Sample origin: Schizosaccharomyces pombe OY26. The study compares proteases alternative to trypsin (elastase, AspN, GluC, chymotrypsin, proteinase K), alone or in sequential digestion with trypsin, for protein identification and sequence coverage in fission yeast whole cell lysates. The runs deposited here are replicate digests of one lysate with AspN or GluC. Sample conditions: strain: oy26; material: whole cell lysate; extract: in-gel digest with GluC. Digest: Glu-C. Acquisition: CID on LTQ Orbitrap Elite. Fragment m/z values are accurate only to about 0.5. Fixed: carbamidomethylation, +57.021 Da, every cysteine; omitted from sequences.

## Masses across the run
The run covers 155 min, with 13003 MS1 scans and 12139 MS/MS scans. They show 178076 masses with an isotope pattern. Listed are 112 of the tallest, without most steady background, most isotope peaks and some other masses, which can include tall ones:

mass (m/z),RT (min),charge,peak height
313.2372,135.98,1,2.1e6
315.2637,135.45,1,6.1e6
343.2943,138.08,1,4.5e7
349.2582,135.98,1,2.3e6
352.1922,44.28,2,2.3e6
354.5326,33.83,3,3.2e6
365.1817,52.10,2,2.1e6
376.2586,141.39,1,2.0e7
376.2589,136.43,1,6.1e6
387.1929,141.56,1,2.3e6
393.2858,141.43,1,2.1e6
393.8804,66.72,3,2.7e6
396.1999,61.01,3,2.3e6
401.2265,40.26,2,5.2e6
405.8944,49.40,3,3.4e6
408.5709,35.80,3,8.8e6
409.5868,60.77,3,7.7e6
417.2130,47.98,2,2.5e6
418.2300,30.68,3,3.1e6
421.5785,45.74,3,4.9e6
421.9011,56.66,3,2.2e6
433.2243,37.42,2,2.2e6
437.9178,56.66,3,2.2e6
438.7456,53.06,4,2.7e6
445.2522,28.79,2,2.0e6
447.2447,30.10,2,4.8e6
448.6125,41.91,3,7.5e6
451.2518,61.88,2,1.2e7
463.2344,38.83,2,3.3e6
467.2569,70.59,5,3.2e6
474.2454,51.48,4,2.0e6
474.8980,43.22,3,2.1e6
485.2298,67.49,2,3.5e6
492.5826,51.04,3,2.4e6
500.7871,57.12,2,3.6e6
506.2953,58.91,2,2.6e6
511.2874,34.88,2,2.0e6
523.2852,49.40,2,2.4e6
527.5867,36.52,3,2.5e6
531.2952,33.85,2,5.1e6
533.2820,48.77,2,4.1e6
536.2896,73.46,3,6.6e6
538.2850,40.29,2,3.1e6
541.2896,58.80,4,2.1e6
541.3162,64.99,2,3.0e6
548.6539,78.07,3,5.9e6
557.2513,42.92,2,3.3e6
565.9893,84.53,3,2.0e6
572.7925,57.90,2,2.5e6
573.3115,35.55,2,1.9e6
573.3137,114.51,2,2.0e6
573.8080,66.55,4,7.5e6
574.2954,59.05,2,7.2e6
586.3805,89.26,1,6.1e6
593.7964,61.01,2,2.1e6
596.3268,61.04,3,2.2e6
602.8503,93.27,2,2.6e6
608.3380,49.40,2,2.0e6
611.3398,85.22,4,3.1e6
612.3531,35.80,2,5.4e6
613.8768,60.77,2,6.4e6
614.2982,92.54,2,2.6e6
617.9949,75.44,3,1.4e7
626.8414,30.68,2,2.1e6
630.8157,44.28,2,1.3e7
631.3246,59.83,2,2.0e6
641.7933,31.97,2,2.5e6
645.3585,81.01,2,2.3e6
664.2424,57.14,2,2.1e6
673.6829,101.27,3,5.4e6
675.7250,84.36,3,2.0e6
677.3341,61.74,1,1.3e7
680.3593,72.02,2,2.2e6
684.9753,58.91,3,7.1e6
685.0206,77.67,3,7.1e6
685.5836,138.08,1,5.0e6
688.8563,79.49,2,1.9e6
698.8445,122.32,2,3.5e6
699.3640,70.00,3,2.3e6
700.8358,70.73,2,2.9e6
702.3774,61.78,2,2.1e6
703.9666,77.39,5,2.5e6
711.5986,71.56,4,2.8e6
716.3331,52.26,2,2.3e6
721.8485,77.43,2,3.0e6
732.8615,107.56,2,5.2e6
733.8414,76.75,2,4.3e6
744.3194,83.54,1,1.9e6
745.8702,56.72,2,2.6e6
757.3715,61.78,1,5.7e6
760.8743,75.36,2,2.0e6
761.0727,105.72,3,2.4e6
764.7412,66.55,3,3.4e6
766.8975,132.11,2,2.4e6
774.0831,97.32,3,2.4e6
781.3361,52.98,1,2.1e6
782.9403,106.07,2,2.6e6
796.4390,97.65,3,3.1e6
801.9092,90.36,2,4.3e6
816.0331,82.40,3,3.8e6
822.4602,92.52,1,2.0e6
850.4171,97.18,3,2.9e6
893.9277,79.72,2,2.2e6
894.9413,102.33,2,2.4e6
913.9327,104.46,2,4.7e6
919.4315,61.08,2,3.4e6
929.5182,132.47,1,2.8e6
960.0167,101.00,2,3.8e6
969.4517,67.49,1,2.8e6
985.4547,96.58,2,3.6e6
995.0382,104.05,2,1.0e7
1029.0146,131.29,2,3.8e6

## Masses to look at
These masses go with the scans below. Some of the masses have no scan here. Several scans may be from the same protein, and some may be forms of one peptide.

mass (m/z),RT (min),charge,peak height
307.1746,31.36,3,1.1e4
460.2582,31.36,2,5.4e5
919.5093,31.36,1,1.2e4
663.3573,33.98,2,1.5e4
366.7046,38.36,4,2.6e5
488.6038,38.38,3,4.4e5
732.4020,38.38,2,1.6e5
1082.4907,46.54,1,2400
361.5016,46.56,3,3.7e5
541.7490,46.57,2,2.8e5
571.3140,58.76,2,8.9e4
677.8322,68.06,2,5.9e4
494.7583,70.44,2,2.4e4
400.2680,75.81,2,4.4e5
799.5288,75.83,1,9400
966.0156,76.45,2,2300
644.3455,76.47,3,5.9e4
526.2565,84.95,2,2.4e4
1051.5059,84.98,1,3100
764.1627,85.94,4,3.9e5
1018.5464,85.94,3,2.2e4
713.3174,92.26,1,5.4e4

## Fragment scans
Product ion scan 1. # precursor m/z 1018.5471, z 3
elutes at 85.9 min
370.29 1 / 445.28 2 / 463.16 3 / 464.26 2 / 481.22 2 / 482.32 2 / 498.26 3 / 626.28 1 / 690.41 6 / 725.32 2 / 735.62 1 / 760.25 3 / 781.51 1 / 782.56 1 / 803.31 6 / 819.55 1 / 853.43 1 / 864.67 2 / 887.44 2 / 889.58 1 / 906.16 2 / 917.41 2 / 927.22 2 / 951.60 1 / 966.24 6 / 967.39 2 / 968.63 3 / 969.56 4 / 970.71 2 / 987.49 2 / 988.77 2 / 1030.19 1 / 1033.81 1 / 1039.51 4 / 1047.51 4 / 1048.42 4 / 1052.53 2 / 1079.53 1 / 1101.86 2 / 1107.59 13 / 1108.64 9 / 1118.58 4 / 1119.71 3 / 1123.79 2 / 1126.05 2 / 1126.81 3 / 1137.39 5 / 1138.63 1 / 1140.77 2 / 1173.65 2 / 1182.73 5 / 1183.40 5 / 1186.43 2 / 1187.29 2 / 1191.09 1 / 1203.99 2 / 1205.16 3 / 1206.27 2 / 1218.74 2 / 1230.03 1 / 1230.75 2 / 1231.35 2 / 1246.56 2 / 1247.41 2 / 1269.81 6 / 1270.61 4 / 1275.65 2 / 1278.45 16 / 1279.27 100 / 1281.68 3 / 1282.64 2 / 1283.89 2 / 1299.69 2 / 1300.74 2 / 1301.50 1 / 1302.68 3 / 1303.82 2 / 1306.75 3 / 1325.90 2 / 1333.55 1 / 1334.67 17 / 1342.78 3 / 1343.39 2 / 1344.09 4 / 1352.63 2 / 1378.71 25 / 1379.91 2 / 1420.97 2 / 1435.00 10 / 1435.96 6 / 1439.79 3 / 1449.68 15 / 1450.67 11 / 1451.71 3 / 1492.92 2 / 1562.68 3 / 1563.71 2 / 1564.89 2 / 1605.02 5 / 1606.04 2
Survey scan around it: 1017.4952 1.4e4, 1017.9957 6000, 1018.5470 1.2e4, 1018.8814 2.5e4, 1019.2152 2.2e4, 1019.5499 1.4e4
Top hit: GKLAQPSVAVGDRVLLPAYGGSNIKVGEEE
Confidence: firm
Other possibilities: none close
Source protein: 10 kDa heat shock protein, mitochondrial (hsp10, O59804)
Ion assignments:
- b(14), 1378.71
- y(13)-H2O, 1334.67
- y(25)^2+, 1278.45
- y(14), 1449.68
- y(14) isotope, 1450.67
- y(28)^2+, 1435.00
- y(18)^2+, 966.24
- y(6), 690.41
- y(22)^2+, 1137.39
- b(16), 1605.02
- b(24)^2+, 1182.73
- y(11), 1118.58
- b(19)^2+, 968.63
- b(5), 498.26
- y(15), 1562.68
- y(4), 463.16
- y(11) isotope, 1119.71
- y(26)^2+, 1342.78
- y(12), 1281.68
- y(12) isotope, 1282.64
- b(5)-NH3, 481.22
- y(15) isotope, 1563.71
- b(16) isotope, 1606.04

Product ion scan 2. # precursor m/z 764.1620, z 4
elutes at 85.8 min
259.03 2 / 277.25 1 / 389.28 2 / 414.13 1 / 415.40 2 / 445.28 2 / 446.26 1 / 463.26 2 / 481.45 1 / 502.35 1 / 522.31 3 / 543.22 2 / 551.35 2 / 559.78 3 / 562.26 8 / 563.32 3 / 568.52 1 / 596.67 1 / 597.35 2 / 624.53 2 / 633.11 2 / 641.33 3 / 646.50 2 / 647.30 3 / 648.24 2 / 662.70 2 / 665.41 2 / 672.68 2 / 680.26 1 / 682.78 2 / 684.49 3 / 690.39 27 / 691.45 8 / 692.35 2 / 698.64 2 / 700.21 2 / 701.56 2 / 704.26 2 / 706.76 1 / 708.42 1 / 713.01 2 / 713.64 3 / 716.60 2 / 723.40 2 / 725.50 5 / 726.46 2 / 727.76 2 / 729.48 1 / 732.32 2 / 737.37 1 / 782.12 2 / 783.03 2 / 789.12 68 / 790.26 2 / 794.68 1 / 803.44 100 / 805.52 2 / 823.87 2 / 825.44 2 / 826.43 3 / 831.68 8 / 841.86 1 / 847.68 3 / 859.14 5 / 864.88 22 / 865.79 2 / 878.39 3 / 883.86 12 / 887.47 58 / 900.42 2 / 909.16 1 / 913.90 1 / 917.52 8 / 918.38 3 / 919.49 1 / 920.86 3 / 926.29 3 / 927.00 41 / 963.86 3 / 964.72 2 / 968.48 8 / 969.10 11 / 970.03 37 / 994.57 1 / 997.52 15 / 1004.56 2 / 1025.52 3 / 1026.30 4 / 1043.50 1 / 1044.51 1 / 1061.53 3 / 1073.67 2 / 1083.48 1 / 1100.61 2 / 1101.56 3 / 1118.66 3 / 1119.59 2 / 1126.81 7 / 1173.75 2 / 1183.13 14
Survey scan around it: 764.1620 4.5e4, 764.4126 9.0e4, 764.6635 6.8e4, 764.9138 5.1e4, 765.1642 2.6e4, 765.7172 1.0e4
The same neutral mass as scan 1, at another charge and at about the same time. Shared peaks include that scan's b(19)^2+, b(24)^2+, y(4), y(6) and y(11).
Top hit: GKLAQPSVAVGDRVLLPAYGGSNIKVGEEE
Confidence: firm
Other possibilities: none close
Source protein: 10 kDa heat shock protein, mitochondrial (hsp10, O59804)
Ion assignments:
- y(7), 803.44
- b(24)^3+, 789.12
- b(18)^2+, 887.47
- b(28)^3+, 927.00
- y(6), 690.39
- b(26)^3+, 864.88
- b(20)^2+, 997.52
- b(24)^2+, 1183.13
- b(27)^3+, 883.86
- b(25)^3+, 831.68
- b(19)^2+, 968.48
- y(6) isotope, 691.45
- y(5), 562.26
- y(8), 917.52
- b(21)^2+, 1025.52
- y(10), 1061.53
- y(5) isotope, 563.32
- y(11), 1118.66
- y(8) isotope, 918.38
- y(9), 1004.56
- y(4), 463.26
- y(15)^2+, 782.12
- y(11) isotope, 1119.59

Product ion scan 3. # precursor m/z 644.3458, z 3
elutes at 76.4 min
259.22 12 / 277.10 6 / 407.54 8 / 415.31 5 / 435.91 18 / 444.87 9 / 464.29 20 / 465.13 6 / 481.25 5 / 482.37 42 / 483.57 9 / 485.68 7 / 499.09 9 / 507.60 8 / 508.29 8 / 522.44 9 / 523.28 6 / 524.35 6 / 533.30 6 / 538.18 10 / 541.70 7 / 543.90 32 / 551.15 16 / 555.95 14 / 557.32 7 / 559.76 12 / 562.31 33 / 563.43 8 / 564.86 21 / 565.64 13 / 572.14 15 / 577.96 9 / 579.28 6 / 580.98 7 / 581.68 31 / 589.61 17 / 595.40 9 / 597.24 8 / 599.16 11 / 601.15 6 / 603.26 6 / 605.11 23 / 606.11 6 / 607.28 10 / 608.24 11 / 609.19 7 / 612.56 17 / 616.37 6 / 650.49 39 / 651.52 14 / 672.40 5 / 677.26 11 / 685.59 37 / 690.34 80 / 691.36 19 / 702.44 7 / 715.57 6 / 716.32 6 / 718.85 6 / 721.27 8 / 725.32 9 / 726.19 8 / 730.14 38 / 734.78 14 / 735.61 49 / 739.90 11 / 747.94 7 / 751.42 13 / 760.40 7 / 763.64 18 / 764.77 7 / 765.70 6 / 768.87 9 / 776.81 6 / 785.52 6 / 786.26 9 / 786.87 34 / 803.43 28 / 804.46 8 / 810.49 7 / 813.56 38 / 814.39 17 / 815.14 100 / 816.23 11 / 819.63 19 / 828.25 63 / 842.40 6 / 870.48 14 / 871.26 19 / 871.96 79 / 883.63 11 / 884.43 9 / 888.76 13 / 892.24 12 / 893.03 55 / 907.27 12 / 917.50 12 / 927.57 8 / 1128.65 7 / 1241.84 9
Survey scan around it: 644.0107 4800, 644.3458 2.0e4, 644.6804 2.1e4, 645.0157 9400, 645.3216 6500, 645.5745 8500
Compared with scan 2, the neutral mass is about 1122.60 Da lighter. The peaks in common include that scan's y(5), y(6), y(7) and y(8). Moved by the same mass, divided by the ion's charge: that scan's b(19)^2+ to 407.54 (b(7)^2+ here), b(20)^2+ to 435.91 (b(8)^2+ here).
Top hit: RVLLPAYGGSNIKVGEEE
Confidence: firm
Other possibilities: none close
Source protein: 10 kDa heat shock protein, mitochondrial (hsp10, O59804)
Ion assignments:
- y(6), 690.34
- b(16)^2+, 828.25
- b(4), 482.37
- b(6), 650.49
- b(7), 813.56
- b(13)^2+, 685.59
- y(5), 562.31
- y(7), 803.43
- b(11)^2+, 564.86
- b(9)^2+ or b(4)-H2O, 464.29
- y(6) isotope, 691.36
- b(15)^2+, 763.64
- b(8)^2+, 435.91
- b(12)-H2O^2+, 612.56
- b(7) isotope, 814.39
- b(11)-H2O^2+, 555.95
- b(8), 870.48
- b(6) isotope, 651.52
- y(8), 917.50
- y(11)^2+, 559.76
- b(17)-H2O^2+, 883.63
- y(14)^2+, 725.32
- b(12), 1241.84
- y(7) isotope, 804.46
- b(9), 927.57
- y(5) isotope, 563.43
- b(7)^2+, 407.54
- b(11), 1128.65
- b(5), 579.28
- y(2), 277.10
- y(6)-H2O, 672.40

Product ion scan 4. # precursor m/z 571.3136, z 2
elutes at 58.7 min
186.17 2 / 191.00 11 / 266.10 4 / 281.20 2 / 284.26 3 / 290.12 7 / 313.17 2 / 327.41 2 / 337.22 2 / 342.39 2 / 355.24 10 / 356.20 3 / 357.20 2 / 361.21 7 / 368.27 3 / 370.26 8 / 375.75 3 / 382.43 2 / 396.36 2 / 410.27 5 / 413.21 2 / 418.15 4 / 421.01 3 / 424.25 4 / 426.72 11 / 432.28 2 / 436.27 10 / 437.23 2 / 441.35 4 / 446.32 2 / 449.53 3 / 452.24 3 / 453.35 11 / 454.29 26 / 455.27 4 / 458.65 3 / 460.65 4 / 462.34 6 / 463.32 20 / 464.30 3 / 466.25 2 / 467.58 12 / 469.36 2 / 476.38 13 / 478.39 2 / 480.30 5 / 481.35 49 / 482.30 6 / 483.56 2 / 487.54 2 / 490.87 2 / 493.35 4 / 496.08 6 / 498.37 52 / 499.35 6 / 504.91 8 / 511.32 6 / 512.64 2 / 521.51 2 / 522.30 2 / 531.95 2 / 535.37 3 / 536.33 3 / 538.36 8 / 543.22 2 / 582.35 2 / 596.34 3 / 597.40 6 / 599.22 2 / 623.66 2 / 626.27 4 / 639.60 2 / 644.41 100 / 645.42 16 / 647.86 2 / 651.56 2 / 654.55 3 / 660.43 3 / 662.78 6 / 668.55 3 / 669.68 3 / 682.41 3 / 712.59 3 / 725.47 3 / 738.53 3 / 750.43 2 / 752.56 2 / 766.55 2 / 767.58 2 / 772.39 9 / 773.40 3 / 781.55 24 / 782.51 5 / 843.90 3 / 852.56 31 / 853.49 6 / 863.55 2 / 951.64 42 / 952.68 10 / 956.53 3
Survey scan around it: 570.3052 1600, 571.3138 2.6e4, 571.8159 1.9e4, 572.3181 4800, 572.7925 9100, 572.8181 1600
Top hit: GKLAQPSVAVGD
Confidence: firm
Other possibilities: none close
Source protein: 10 kDa heat shock protein, mitochondrial (hsp10, O59804)
Ion assignments:
- y(7), 644.41
- b(5), 498.37
- b(5)-NH3, 481.35
- b(10), 951.64
- b(9), 852.56
- b(8), 781.55
- y(7) isotope, 645.42
- b(10)^2+, 476.38
- y(2), 191.00
- b(9)^2+, 426.72
- b(10) isotope, 952.68
- y(8), 772.39
- b(11)^2+, 504.91
- b(4), 370.26
- y(4), 361.21
- y(3), 290.12
- b(9) isotope, 853.49
- b(5)-NH3 isotope, 482.30
- b(5) isotope, 499.35
- b(8) isotope, 782.51
- b(5)-H2O, 480.30
- b(7), 682.41
- y(10), 956.53
- y(8) isotope, 773.40
- b(3)-H2O, 281.20

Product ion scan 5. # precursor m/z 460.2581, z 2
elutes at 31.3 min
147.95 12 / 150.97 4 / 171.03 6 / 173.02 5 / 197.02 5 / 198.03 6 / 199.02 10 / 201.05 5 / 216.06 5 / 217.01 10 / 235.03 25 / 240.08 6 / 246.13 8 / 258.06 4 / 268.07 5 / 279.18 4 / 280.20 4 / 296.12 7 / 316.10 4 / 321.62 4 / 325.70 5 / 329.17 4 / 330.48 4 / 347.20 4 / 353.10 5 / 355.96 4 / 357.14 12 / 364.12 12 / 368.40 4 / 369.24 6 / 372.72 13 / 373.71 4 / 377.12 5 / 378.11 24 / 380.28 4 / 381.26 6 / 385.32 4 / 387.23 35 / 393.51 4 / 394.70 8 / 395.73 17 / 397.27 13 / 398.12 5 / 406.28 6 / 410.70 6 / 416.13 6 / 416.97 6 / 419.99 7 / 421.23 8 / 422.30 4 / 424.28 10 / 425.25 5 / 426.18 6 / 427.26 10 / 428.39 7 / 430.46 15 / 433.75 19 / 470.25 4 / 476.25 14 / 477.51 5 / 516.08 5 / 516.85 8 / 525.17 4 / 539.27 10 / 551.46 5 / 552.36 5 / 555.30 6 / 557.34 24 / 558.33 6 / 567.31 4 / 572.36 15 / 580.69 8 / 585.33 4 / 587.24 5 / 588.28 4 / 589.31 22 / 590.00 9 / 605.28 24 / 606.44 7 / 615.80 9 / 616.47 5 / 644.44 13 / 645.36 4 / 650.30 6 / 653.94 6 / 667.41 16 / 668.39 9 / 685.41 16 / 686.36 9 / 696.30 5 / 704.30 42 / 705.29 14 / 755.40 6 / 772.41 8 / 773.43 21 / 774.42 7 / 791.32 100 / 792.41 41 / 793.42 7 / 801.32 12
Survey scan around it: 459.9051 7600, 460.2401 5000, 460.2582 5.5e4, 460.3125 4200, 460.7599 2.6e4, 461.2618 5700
Top hit: KSVEKLSE
Confidence: firm
Other possibilities: none close
Source protein: 10 kDa heat shock protein, mitochondrial (hsp10, O59804)
Ion assignments:
- y(7), 791.32
- y(6), 704.30
- y(7) isotope, 792.41
- b(7)^2+ or y(7)-H2O^2+, 387.23
- y(2), 235.03
- y(5), 605.28
- b(6), 685.41
- b(6)-H2O, 667.41
- b(5), 572.36
- y(4), 476.25
- y(6) isotope, 705.29
- y(1), 147.95
- b(4)-NH3, 427.26
- b(2)-NH3, 199.02
- y(2)-H2O, 217.01
- b(7), 772.41
- y(5) isotope, 606.44
- b(7)-NH3, 755.40
- b(4)-H2O, 426.18
- b(5)-NH3, 555.30
- b(2)-H2O, 198.03
- y(5)-H2O, 587.24
- b(2), 216.06

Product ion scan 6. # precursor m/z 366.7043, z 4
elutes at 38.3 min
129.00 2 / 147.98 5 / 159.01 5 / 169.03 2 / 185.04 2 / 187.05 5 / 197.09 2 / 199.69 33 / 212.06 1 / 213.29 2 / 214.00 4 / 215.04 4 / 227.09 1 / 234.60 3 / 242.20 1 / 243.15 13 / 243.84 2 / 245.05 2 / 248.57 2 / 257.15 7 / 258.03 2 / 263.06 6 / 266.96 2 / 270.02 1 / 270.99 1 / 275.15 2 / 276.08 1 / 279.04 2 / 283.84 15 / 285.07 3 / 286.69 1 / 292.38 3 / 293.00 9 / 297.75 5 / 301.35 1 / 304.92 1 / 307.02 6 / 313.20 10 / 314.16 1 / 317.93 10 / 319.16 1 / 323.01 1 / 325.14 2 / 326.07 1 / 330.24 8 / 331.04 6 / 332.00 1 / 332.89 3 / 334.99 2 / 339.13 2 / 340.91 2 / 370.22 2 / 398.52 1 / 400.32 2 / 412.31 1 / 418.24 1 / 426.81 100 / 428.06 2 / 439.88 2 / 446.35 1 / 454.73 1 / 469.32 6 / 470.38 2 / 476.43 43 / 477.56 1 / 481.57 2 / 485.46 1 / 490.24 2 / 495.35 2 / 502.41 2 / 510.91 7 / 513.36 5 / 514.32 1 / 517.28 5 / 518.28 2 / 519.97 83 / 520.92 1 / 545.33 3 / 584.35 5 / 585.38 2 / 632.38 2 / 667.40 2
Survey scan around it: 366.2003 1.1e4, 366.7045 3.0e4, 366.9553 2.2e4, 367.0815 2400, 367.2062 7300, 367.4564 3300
Top hit: GRVISVGKGGYNKE
Confidence: firm
Other possibilities: none close
Source protein: 10 kDa heat shock protein, mitochondrial (hsp10, O59804)
Ion assignments:
- y(8)^2+, 426.81
- y(10)^2+, 519.97
- y(9)^2+, 476.43
- y(9)^3+, 317.93
- b(3), 313.20
- y(1), 147.98
- b(5), 513.36
- b(2), 214.00
- b(5)-H2O, 495.35
- b(5) isotope, 514.32

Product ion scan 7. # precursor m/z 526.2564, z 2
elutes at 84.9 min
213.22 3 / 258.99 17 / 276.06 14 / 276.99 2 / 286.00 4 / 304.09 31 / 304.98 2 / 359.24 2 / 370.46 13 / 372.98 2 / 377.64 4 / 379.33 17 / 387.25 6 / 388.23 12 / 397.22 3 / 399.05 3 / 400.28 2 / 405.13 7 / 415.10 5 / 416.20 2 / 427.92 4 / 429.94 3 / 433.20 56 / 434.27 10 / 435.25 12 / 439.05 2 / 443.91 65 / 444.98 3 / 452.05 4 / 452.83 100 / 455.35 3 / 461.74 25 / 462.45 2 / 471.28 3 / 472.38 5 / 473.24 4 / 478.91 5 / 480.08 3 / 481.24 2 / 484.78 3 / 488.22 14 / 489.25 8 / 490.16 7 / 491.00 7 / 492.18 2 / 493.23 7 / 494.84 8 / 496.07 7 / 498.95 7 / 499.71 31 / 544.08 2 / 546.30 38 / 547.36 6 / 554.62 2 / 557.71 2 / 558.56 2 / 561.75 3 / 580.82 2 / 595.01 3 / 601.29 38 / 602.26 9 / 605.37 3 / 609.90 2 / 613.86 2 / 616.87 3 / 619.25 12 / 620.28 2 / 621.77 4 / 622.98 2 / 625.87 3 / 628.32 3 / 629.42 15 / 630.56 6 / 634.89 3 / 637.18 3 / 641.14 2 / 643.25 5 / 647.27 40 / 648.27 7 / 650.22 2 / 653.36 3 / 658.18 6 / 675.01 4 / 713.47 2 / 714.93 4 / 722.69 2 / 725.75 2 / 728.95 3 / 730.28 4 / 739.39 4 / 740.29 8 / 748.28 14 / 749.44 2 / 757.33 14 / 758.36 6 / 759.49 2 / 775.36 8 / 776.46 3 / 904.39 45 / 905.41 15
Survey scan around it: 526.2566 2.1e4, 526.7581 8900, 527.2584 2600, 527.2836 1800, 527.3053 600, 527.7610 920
Top hit: (ac)-SFQTLERE
Confidence: firm
Other possibilities: none close
Source protein: Probable DNA-directed RNA polymerase I subunit RPA2 (rpa2, Q9P7X8)
Ion assignments:
- b(7)^2+ or y(7)-H2O^2+, 452.83
- y(3), 433.20
- b(7), 904.39
- y(5), 647.27
- b(5)-H2O, 601.29
- y(4), 546.30
- y(2), 304.09
- y(7)^2+, 461.74
- y(6)-H2O^2+, 379.33
- b(2)-H2O, 258.99
- y(6)-H2O, 757.33
- b(4)-H2O, 488.22
- b(6), 748.28
- y(6)^2+ or b(3)-NH3, 388.23
- b(5), 619.25
- y(3) isotope, 434.27
- y(6), 775.36
- b(3), 405.13
- y(5) isotope, 648.27
- y(4) isotope, 547.36
- y(3)-H2O, 415.10
- b(6)-H2O, 730.28
- y(6) isotope, 776.46
- b(5) isotope, 620.28
- b(6) isotope, 749.44

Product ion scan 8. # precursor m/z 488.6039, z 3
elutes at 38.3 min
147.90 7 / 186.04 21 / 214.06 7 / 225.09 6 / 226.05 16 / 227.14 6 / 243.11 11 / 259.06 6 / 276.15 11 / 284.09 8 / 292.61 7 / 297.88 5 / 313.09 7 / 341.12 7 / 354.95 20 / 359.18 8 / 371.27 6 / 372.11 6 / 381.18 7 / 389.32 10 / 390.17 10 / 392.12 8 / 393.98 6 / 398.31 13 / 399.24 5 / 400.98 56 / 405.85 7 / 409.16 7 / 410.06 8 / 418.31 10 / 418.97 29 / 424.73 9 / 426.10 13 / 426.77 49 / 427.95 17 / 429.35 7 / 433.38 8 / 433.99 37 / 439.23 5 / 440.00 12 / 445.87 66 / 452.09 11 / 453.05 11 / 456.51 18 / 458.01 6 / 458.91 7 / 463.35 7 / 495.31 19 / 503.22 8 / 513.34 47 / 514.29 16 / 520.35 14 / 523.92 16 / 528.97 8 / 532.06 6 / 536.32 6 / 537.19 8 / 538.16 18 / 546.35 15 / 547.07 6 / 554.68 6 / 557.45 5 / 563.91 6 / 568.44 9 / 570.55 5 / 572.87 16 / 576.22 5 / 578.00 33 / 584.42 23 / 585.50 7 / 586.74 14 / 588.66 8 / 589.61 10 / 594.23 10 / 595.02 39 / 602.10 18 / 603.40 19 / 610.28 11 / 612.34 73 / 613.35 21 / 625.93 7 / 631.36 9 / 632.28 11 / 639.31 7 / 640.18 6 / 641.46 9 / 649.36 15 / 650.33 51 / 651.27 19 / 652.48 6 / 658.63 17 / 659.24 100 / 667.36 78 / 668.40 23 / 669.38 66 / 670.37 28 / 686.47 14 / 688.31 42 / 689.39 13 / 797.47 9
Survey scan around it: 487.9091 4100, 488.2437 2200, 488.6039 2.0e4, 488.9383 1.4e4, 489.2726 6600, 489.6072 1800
Same neutral mass as scan 6, at another charge and at about the same time. Shared peaks include that scan's b(2), b(5) and y(8)^2+.
Top hit: GRVISVGKGGYNKE
Confidence: firm
Other possibilities: none close
Source protein: 10 kDa heat shock protein, mitochondrial (hsp10, O59804)
Ion assignments:
- b(13)^2+, 659.24
- y(6), 667.36
- b(6), 612.34
- b(7), 669.38
- y(8)^2+, 426.77
- b(5), 513.34
- b(12)^2+, 595.02
- b(7) isotope, 670.37
- a(6), 584.42
- y(6) isotope, 668.40
- b(6) isotope, 613.35
- b(5)-H2O, 495.31
- b(10)^2+, 456.51
- b(5) isotope, 514.29
- y(6)-H2O, 649.36
- y(7)^2+ or a(4), 398.31
- y(2), 276.15
- y(5), 610.28
- b(8), 797.47
- b(2), 214.06
- y(12)^2+, 625.93

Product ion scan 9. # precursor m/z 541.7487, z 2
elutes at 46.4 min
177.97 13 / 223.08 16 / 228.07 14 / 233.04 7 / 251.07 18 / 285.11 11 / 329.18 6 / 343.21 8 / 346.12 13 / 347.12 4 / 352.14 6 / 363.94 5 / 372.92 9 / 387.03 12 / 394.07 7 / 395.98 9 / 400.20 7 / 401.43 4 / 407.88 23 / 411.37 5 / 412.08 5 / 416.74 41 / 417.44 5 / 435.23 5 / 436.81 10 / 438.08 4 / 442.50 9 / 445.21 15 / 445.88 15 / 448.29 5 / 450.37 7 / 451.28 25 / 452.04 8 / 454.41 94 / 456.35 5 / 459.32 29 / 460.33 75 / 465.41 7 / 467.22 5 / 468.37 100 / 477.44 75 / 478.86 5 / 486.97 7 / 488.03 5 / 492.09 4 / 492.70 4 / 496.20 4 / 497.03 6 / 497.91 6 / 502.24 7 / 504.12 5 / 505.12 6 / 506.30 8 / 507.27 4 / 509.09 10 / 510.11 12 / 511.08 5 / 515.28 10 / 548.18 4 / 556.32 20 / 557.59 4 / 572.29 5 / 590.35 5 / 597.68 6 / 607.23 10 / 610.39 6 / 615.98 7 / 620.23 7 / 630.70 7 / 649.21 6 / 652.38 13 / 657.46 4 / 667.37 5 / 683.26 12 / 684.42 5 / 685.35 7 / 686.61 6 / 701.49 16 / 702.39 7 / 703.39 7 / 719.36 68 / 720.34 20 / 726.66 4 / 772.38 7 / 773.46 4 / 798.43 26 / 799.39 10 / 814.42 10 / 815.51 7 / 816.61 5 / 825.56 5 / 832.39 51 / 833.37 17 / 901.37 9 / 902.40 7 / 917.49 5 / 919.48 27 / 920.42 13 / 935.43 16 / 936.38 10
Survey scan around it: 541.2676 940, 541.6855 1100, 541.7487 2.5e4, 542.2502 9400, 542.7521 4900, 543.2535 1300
Top hit: YSLYRDHE
Confidence: firm
Other possibilities: none close
Source protein: 10 kDa heat shock protein, mitochondrial (hsp10, O59804)
Ion assignments:
- b(7)^2+, 468.37
- y(7)^2+, 460.33
- y(5), 719.36
- y(6), 832.39
- y(6)^2+, 416.74
- y(7), 919.48
- b(6), 798.43
- y(4), 556.32
- y(5) isotope, 720.34
- b(2), 251.07
- y(6) isotope, 833.37
- a(2), 223.08
- b(7), 935.43
- y(7) isotope, 920.42
- b(5), 683.26
- y(2), 285.11
- b(7) isotope, 936.38
- b(6) isotope, 799.39
- y(6)-H2O, 814.42
- y(3), 400.20
- b(2)-H2O, 233.04
- b(7)-H2O, 917.49
- b(5) isotope, 684.42

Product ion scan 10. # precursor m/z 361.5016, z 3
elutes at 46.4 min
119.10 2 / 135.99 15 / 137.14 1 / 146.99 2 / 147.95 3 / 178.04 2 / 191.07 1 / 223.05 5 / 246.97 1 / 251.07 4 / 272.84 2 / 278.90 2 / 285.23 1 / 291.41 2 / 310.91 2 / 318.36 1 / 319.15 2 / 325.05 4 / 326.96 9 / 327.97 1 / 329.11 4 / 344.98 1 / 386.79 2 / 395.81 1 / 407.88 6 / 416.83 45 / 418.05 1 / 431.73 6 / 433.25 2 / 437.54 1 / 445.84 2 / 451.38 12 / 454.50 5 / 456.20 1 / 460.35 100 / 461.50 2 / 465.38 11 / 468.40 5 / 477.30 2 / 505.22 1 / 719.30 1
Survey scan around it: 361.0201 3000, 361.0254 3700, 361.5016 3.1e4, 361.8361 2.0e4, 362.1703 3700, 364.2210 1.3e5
Same neutral mass as scan 9, at another charge and at about the same time. The peaks in common include that scan's b(2), b(7)^2+, y(6)^2+ and y(7)^2+.
Top hit: YSLYRDHE
Confidence: firm
Other possibilities: none close
Source protein: 10 kDa heat shock protein, mitochondrial (hsp10, O59804)
Ion assignments:
- y(7)^2+, 460.35
- y(6)^2+, 416.83
- imm(Y), 135.99
- y(7)-H2O^2+, 451.38
- y(6)-H2O^2+, 407.88
- a(2), 223.05
- b(7)^2+, 468.40
- b(2), 251.07
- y(1), 147.95

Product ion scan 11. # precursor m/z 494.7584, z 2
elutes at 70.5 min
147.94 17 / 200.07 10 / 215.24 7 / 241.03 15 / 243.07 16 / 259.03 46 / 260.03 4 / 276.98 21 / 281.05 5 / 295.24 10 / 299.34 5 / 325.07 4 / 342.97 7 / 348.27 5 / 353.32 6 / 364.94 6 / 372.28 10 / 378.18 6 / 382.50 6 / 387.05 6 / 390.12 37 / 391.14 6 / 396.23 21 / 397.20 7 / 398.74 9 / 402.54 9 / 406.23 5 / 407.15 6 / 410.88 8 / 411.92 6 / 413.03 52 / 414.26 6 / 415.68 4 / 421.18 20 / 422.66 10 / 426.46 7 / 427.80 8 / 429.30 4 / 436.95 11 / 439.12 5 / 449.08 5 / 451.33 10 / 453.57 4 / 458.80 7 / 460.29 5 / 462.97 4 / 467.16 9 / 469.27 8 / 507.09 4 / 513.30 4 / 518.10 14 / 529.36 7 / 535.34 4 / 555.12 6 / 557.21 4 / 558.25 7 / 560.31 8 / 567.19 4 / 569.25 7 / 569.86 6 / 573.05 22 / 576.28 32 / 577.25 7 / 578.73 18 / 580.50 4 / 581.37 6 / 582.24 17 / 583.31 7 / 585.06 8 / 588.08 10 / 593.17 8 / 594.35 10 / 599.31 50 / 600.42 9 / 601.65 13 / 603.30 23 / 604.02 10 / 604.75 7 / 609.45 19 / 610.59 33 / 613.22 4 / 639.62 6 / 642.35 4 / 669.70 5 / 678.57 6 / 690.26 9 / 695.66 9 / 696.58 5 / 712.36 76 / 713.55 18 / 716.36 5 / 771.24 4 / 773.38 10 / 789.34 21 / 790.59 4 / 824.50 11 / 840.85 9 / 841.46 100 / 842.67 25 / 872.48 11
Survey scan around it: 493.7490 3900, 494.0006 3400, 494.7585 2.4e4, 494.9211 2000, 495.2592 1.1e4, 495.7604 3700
Top hit: AKVNWLEE
Confidence: firm
Other possibilities: none close
Source protein: Cytochrome c oxidase subunit 13, mitochondrial (cox13, O74471)
Ion assignments:
- b(7), 841.46
- b(6), 712.36
- b(5), 599.31
- y(2)-H2O, 259.03
- y(3), 390.12
- y(4), 576.28
- b(4)-NH3, 396.23
- y(6), 789.34
- y(2), 276.98
- b(6) isotope, 713.55
- b(5)-NH3, 582.24
- y(1), 147.94
- b(2), 200.07
- y(5), 690.26
- b(5) isotope, 600.42
- y(4) isotope, 577.25
- y(4)-H2O, 558.25
- b(5)-NH3 isotope, 583.31
- b(4)-NH3 isotope, 397.20
- b(5)-H2O, 581.37
- y(3) isotope, 391.14

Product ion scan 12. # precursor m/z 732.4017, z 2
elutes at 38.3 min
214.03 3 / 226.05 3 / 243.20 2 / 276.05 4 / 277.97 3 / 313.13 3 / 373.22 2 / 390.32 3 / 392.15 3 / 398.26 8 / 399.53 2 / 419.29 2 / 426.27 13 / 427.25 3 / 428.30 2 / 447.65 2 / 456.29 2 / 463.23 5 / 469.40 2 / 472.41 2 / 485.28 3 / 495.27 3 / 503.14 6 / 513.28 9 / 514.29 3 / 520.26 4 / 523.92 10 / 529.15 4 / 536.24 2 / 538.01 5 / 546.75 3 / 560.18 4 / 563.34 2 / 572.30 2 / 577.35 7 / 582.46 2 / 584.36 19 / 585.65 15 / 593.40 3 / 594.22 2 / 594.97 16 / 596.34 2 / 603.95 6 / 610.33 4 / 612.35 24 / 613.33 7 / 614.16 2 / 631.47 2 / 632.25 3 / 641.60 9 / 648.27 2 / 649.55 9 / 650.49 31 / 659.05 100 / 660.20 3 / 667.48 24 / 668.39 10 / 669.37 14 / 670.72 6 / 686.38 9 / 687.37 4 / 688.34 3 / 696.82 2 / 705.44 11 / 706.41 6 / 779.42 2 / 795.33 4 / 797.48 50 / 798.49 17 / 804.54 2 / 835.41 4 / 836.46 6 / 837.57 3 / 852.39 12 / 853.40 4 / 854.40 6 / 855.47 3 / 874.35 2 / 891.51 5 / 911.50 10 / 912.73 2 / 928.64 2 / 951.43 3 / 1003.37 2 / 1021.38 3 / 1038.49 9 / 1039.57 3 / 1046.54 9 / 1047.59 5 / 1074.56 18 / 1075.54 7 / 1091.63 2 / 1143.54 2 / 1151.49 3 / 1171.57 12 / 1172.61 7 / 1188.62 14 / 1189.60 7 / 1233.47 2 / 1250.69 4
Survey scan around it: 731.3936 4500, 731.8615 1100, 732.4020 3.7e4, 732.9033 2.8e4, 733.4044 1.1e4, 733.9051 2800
Same neutral mass as scan 6, at another charge and at about the same time. Recurring here: that scan's b(2), b(3) and b(5).
Top hit: GRVISVGKGGYNKE
Confidence: firm
Other possibilities: none close
Source protein: 10 kDa heat shock protein, mitochondrial (hsp10, O59804)
Ion assignments:
- b(13)^2+, 659.05
- b(8), 797.48
- b(6), 612.35
- a(6), 584.36
- b(11), 1074.56
- b(8) isotope, 798.49
- b(12)^2+, 594.97
- b(7), 669.37
- b(12), 1188.62
- b(4), 426.27
- y(8), 852.39
- b(12)-NH3, 1171.57
- b(10), 911.50
- a(11), 1046.54
- b(5), 513.28
- y(10), 1038.49
- b(11) isotope, 1075.54
- b(12)-NH3 isotope, 1172.61
- b(12) isotope, 1189.60
- b(6) isotope, 613.33
- b(9)-H2O, 836.46
- b(9), 854.40
- y(7), 795.33
- y(2), 276.05
- y(8) isotope, 853.40
- y(12), 1250.69
- y(5), 610.33
- y(8)-NH3, 835.41
- y(10) isotope, 1039.57
- b(3), 313.13
- y(9), 951.43
- a(5), 485.28
- b(5)-H2O, 495.27
- b(2), 214.03
- b(9) isotope, 855.47
- b(5) isotope, 514.29
- y(11), 1151.49
- b(4) isotope, 427.25
- y(3)-NH3, 373.22
- b(8)-H2O, 779.42
- y(4)-NH3, 536.24

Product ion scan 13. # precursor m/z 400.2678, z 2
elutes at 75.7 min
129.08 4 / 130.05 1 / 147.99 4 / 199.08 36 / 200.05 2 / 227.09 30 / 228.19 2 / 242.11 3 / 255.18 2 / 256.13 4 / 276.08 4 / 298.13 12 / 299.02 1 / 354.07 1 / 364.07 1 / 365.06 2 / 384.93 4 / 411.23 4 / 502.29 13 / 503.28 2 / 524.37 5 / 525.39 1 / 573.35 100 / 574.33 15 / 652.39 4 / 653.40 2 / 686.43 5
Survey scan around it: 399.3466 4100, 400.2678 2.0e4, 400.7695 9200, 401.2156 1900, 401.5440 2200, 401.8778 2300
Top hit: LLAIIKE
Confidence: firm
Other possibilities: none close
Source protein: 10 kDa heat shock protein, mitochondrial (hsp10, O59804)
Ion assignments:
- y(5), 573.35
- a(2), 199.08
- b(2), 227.09
- y(5) isotope, 574.33
- y(4), 502.29
- b(3), 298.13
- b(5), 524.37
- y(6), 686.43
- b(6), 652.39
- y(1), 147.99
- y(2), 276.08
- b(4), 411.23
- y(4) isotope, 503.28
- b(6) isotope, 653.40
- b(5) isotope, 525.39

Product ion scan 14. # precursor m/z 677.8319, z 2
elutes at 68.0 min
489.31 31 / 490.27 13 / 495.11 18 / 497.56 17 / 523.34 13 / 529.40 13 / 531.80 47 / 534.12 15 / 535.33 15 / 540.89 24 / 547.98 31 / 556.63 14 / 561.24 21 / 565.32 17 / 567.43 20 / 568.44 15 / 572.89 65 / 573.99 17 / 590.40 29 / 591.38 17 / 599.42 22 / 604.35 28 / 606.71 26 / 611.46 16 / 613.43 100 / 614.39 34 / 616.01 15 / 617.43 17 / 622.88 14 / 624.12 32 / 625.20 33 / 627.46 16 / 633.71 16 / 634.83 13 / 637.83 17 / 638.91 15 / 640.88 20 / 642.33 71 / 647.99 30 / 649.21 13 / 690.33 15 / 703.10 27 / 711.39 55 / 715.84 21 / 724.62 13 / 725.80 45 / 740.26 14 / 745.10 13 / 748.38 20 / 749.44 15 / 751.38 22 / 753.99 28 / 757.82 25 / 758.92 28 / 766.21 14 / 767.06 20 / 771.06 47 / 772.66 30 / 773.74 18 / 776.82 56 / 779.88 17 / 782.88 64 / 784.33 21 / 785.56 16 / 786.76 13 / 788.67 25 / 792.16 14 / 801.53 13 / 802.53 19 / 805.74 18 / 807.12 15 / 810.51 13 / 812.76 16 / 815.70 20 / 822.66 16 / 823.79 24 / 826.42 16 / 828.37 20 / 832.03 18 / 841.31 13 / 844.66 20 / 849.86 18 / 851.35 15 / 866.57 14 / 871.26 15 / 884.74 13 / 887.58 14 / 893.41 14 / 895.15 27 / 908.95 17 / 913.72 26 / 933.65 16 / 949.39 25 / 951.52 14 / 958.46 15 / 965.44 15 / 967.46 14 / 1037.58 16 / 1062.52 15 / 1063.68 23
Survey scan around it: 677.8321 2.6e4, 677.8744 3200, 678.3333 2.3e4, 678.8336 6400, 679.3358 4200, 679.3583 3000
Top hit: none found

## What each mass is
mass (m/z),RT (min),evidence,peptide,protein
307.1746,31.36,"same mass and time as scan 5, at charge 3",KSVEKLSE,hsp10
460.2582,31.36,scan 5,KSVEKLSE,hsp10
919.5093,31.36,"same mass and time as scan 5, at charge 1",KSVEKLSE,hsp10
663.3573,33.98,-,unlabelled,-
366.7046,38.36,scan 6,GRVISVGKGGYNKE,hsp10
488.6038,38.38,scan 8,GRVISVGKGGYNKE,hsp10
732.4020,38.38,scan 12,GRVISVGKGGYNKE,hsp10
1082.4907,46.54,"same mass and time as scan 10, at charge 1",YSLYRDHE,hsp10
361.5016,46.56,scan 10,YSLYRDHE,hsp10
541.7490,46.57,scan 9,YSLYRDHE,hsp10
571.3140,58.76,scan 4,GKLAQPSVAVGD,hsp10
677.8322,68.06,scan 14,unlabelled,-
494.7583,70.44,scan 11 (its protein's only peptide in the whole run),AKVNWLEE,cox13 (rests on one peptide)
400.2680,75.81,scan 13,LLAIIKE,hsp10
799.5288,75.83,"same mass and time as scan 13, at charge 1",LLAIIKE,hsp10
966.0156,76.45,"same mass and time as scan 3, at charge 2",RVLLPAYGGSNIKVGEEE,hsp10
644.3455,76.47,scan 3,RVLLPAYGGSNIKVGEEE,hsp10
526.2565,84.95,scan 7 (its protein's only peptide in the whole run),(ac)-SFQTLERE,rpa2 (rests on one peptide)
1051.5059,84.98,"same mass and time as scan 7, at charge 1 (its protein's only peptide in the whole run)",(ac)-SFQTLERE,rpa2 (rests on one peptide)
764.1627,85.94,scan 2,GKLAQPSVAVGDRVLLPAYGGSNIKVGEEE,hsp10
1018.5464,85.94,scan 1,GKLAQPSVAVGDRVLLPAYGGSNIKVGEEE,hsp10
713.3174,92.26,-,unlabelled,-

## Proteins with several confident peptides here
- Scans 1, 2, 3, 4, 5, 6, 8, 9, 10, 12 and 13: 7 peptides of 10 kDa heat shock protein, mitochondrial (hsp10, O59804). These scans cover residues 38-104 of its 104 residues.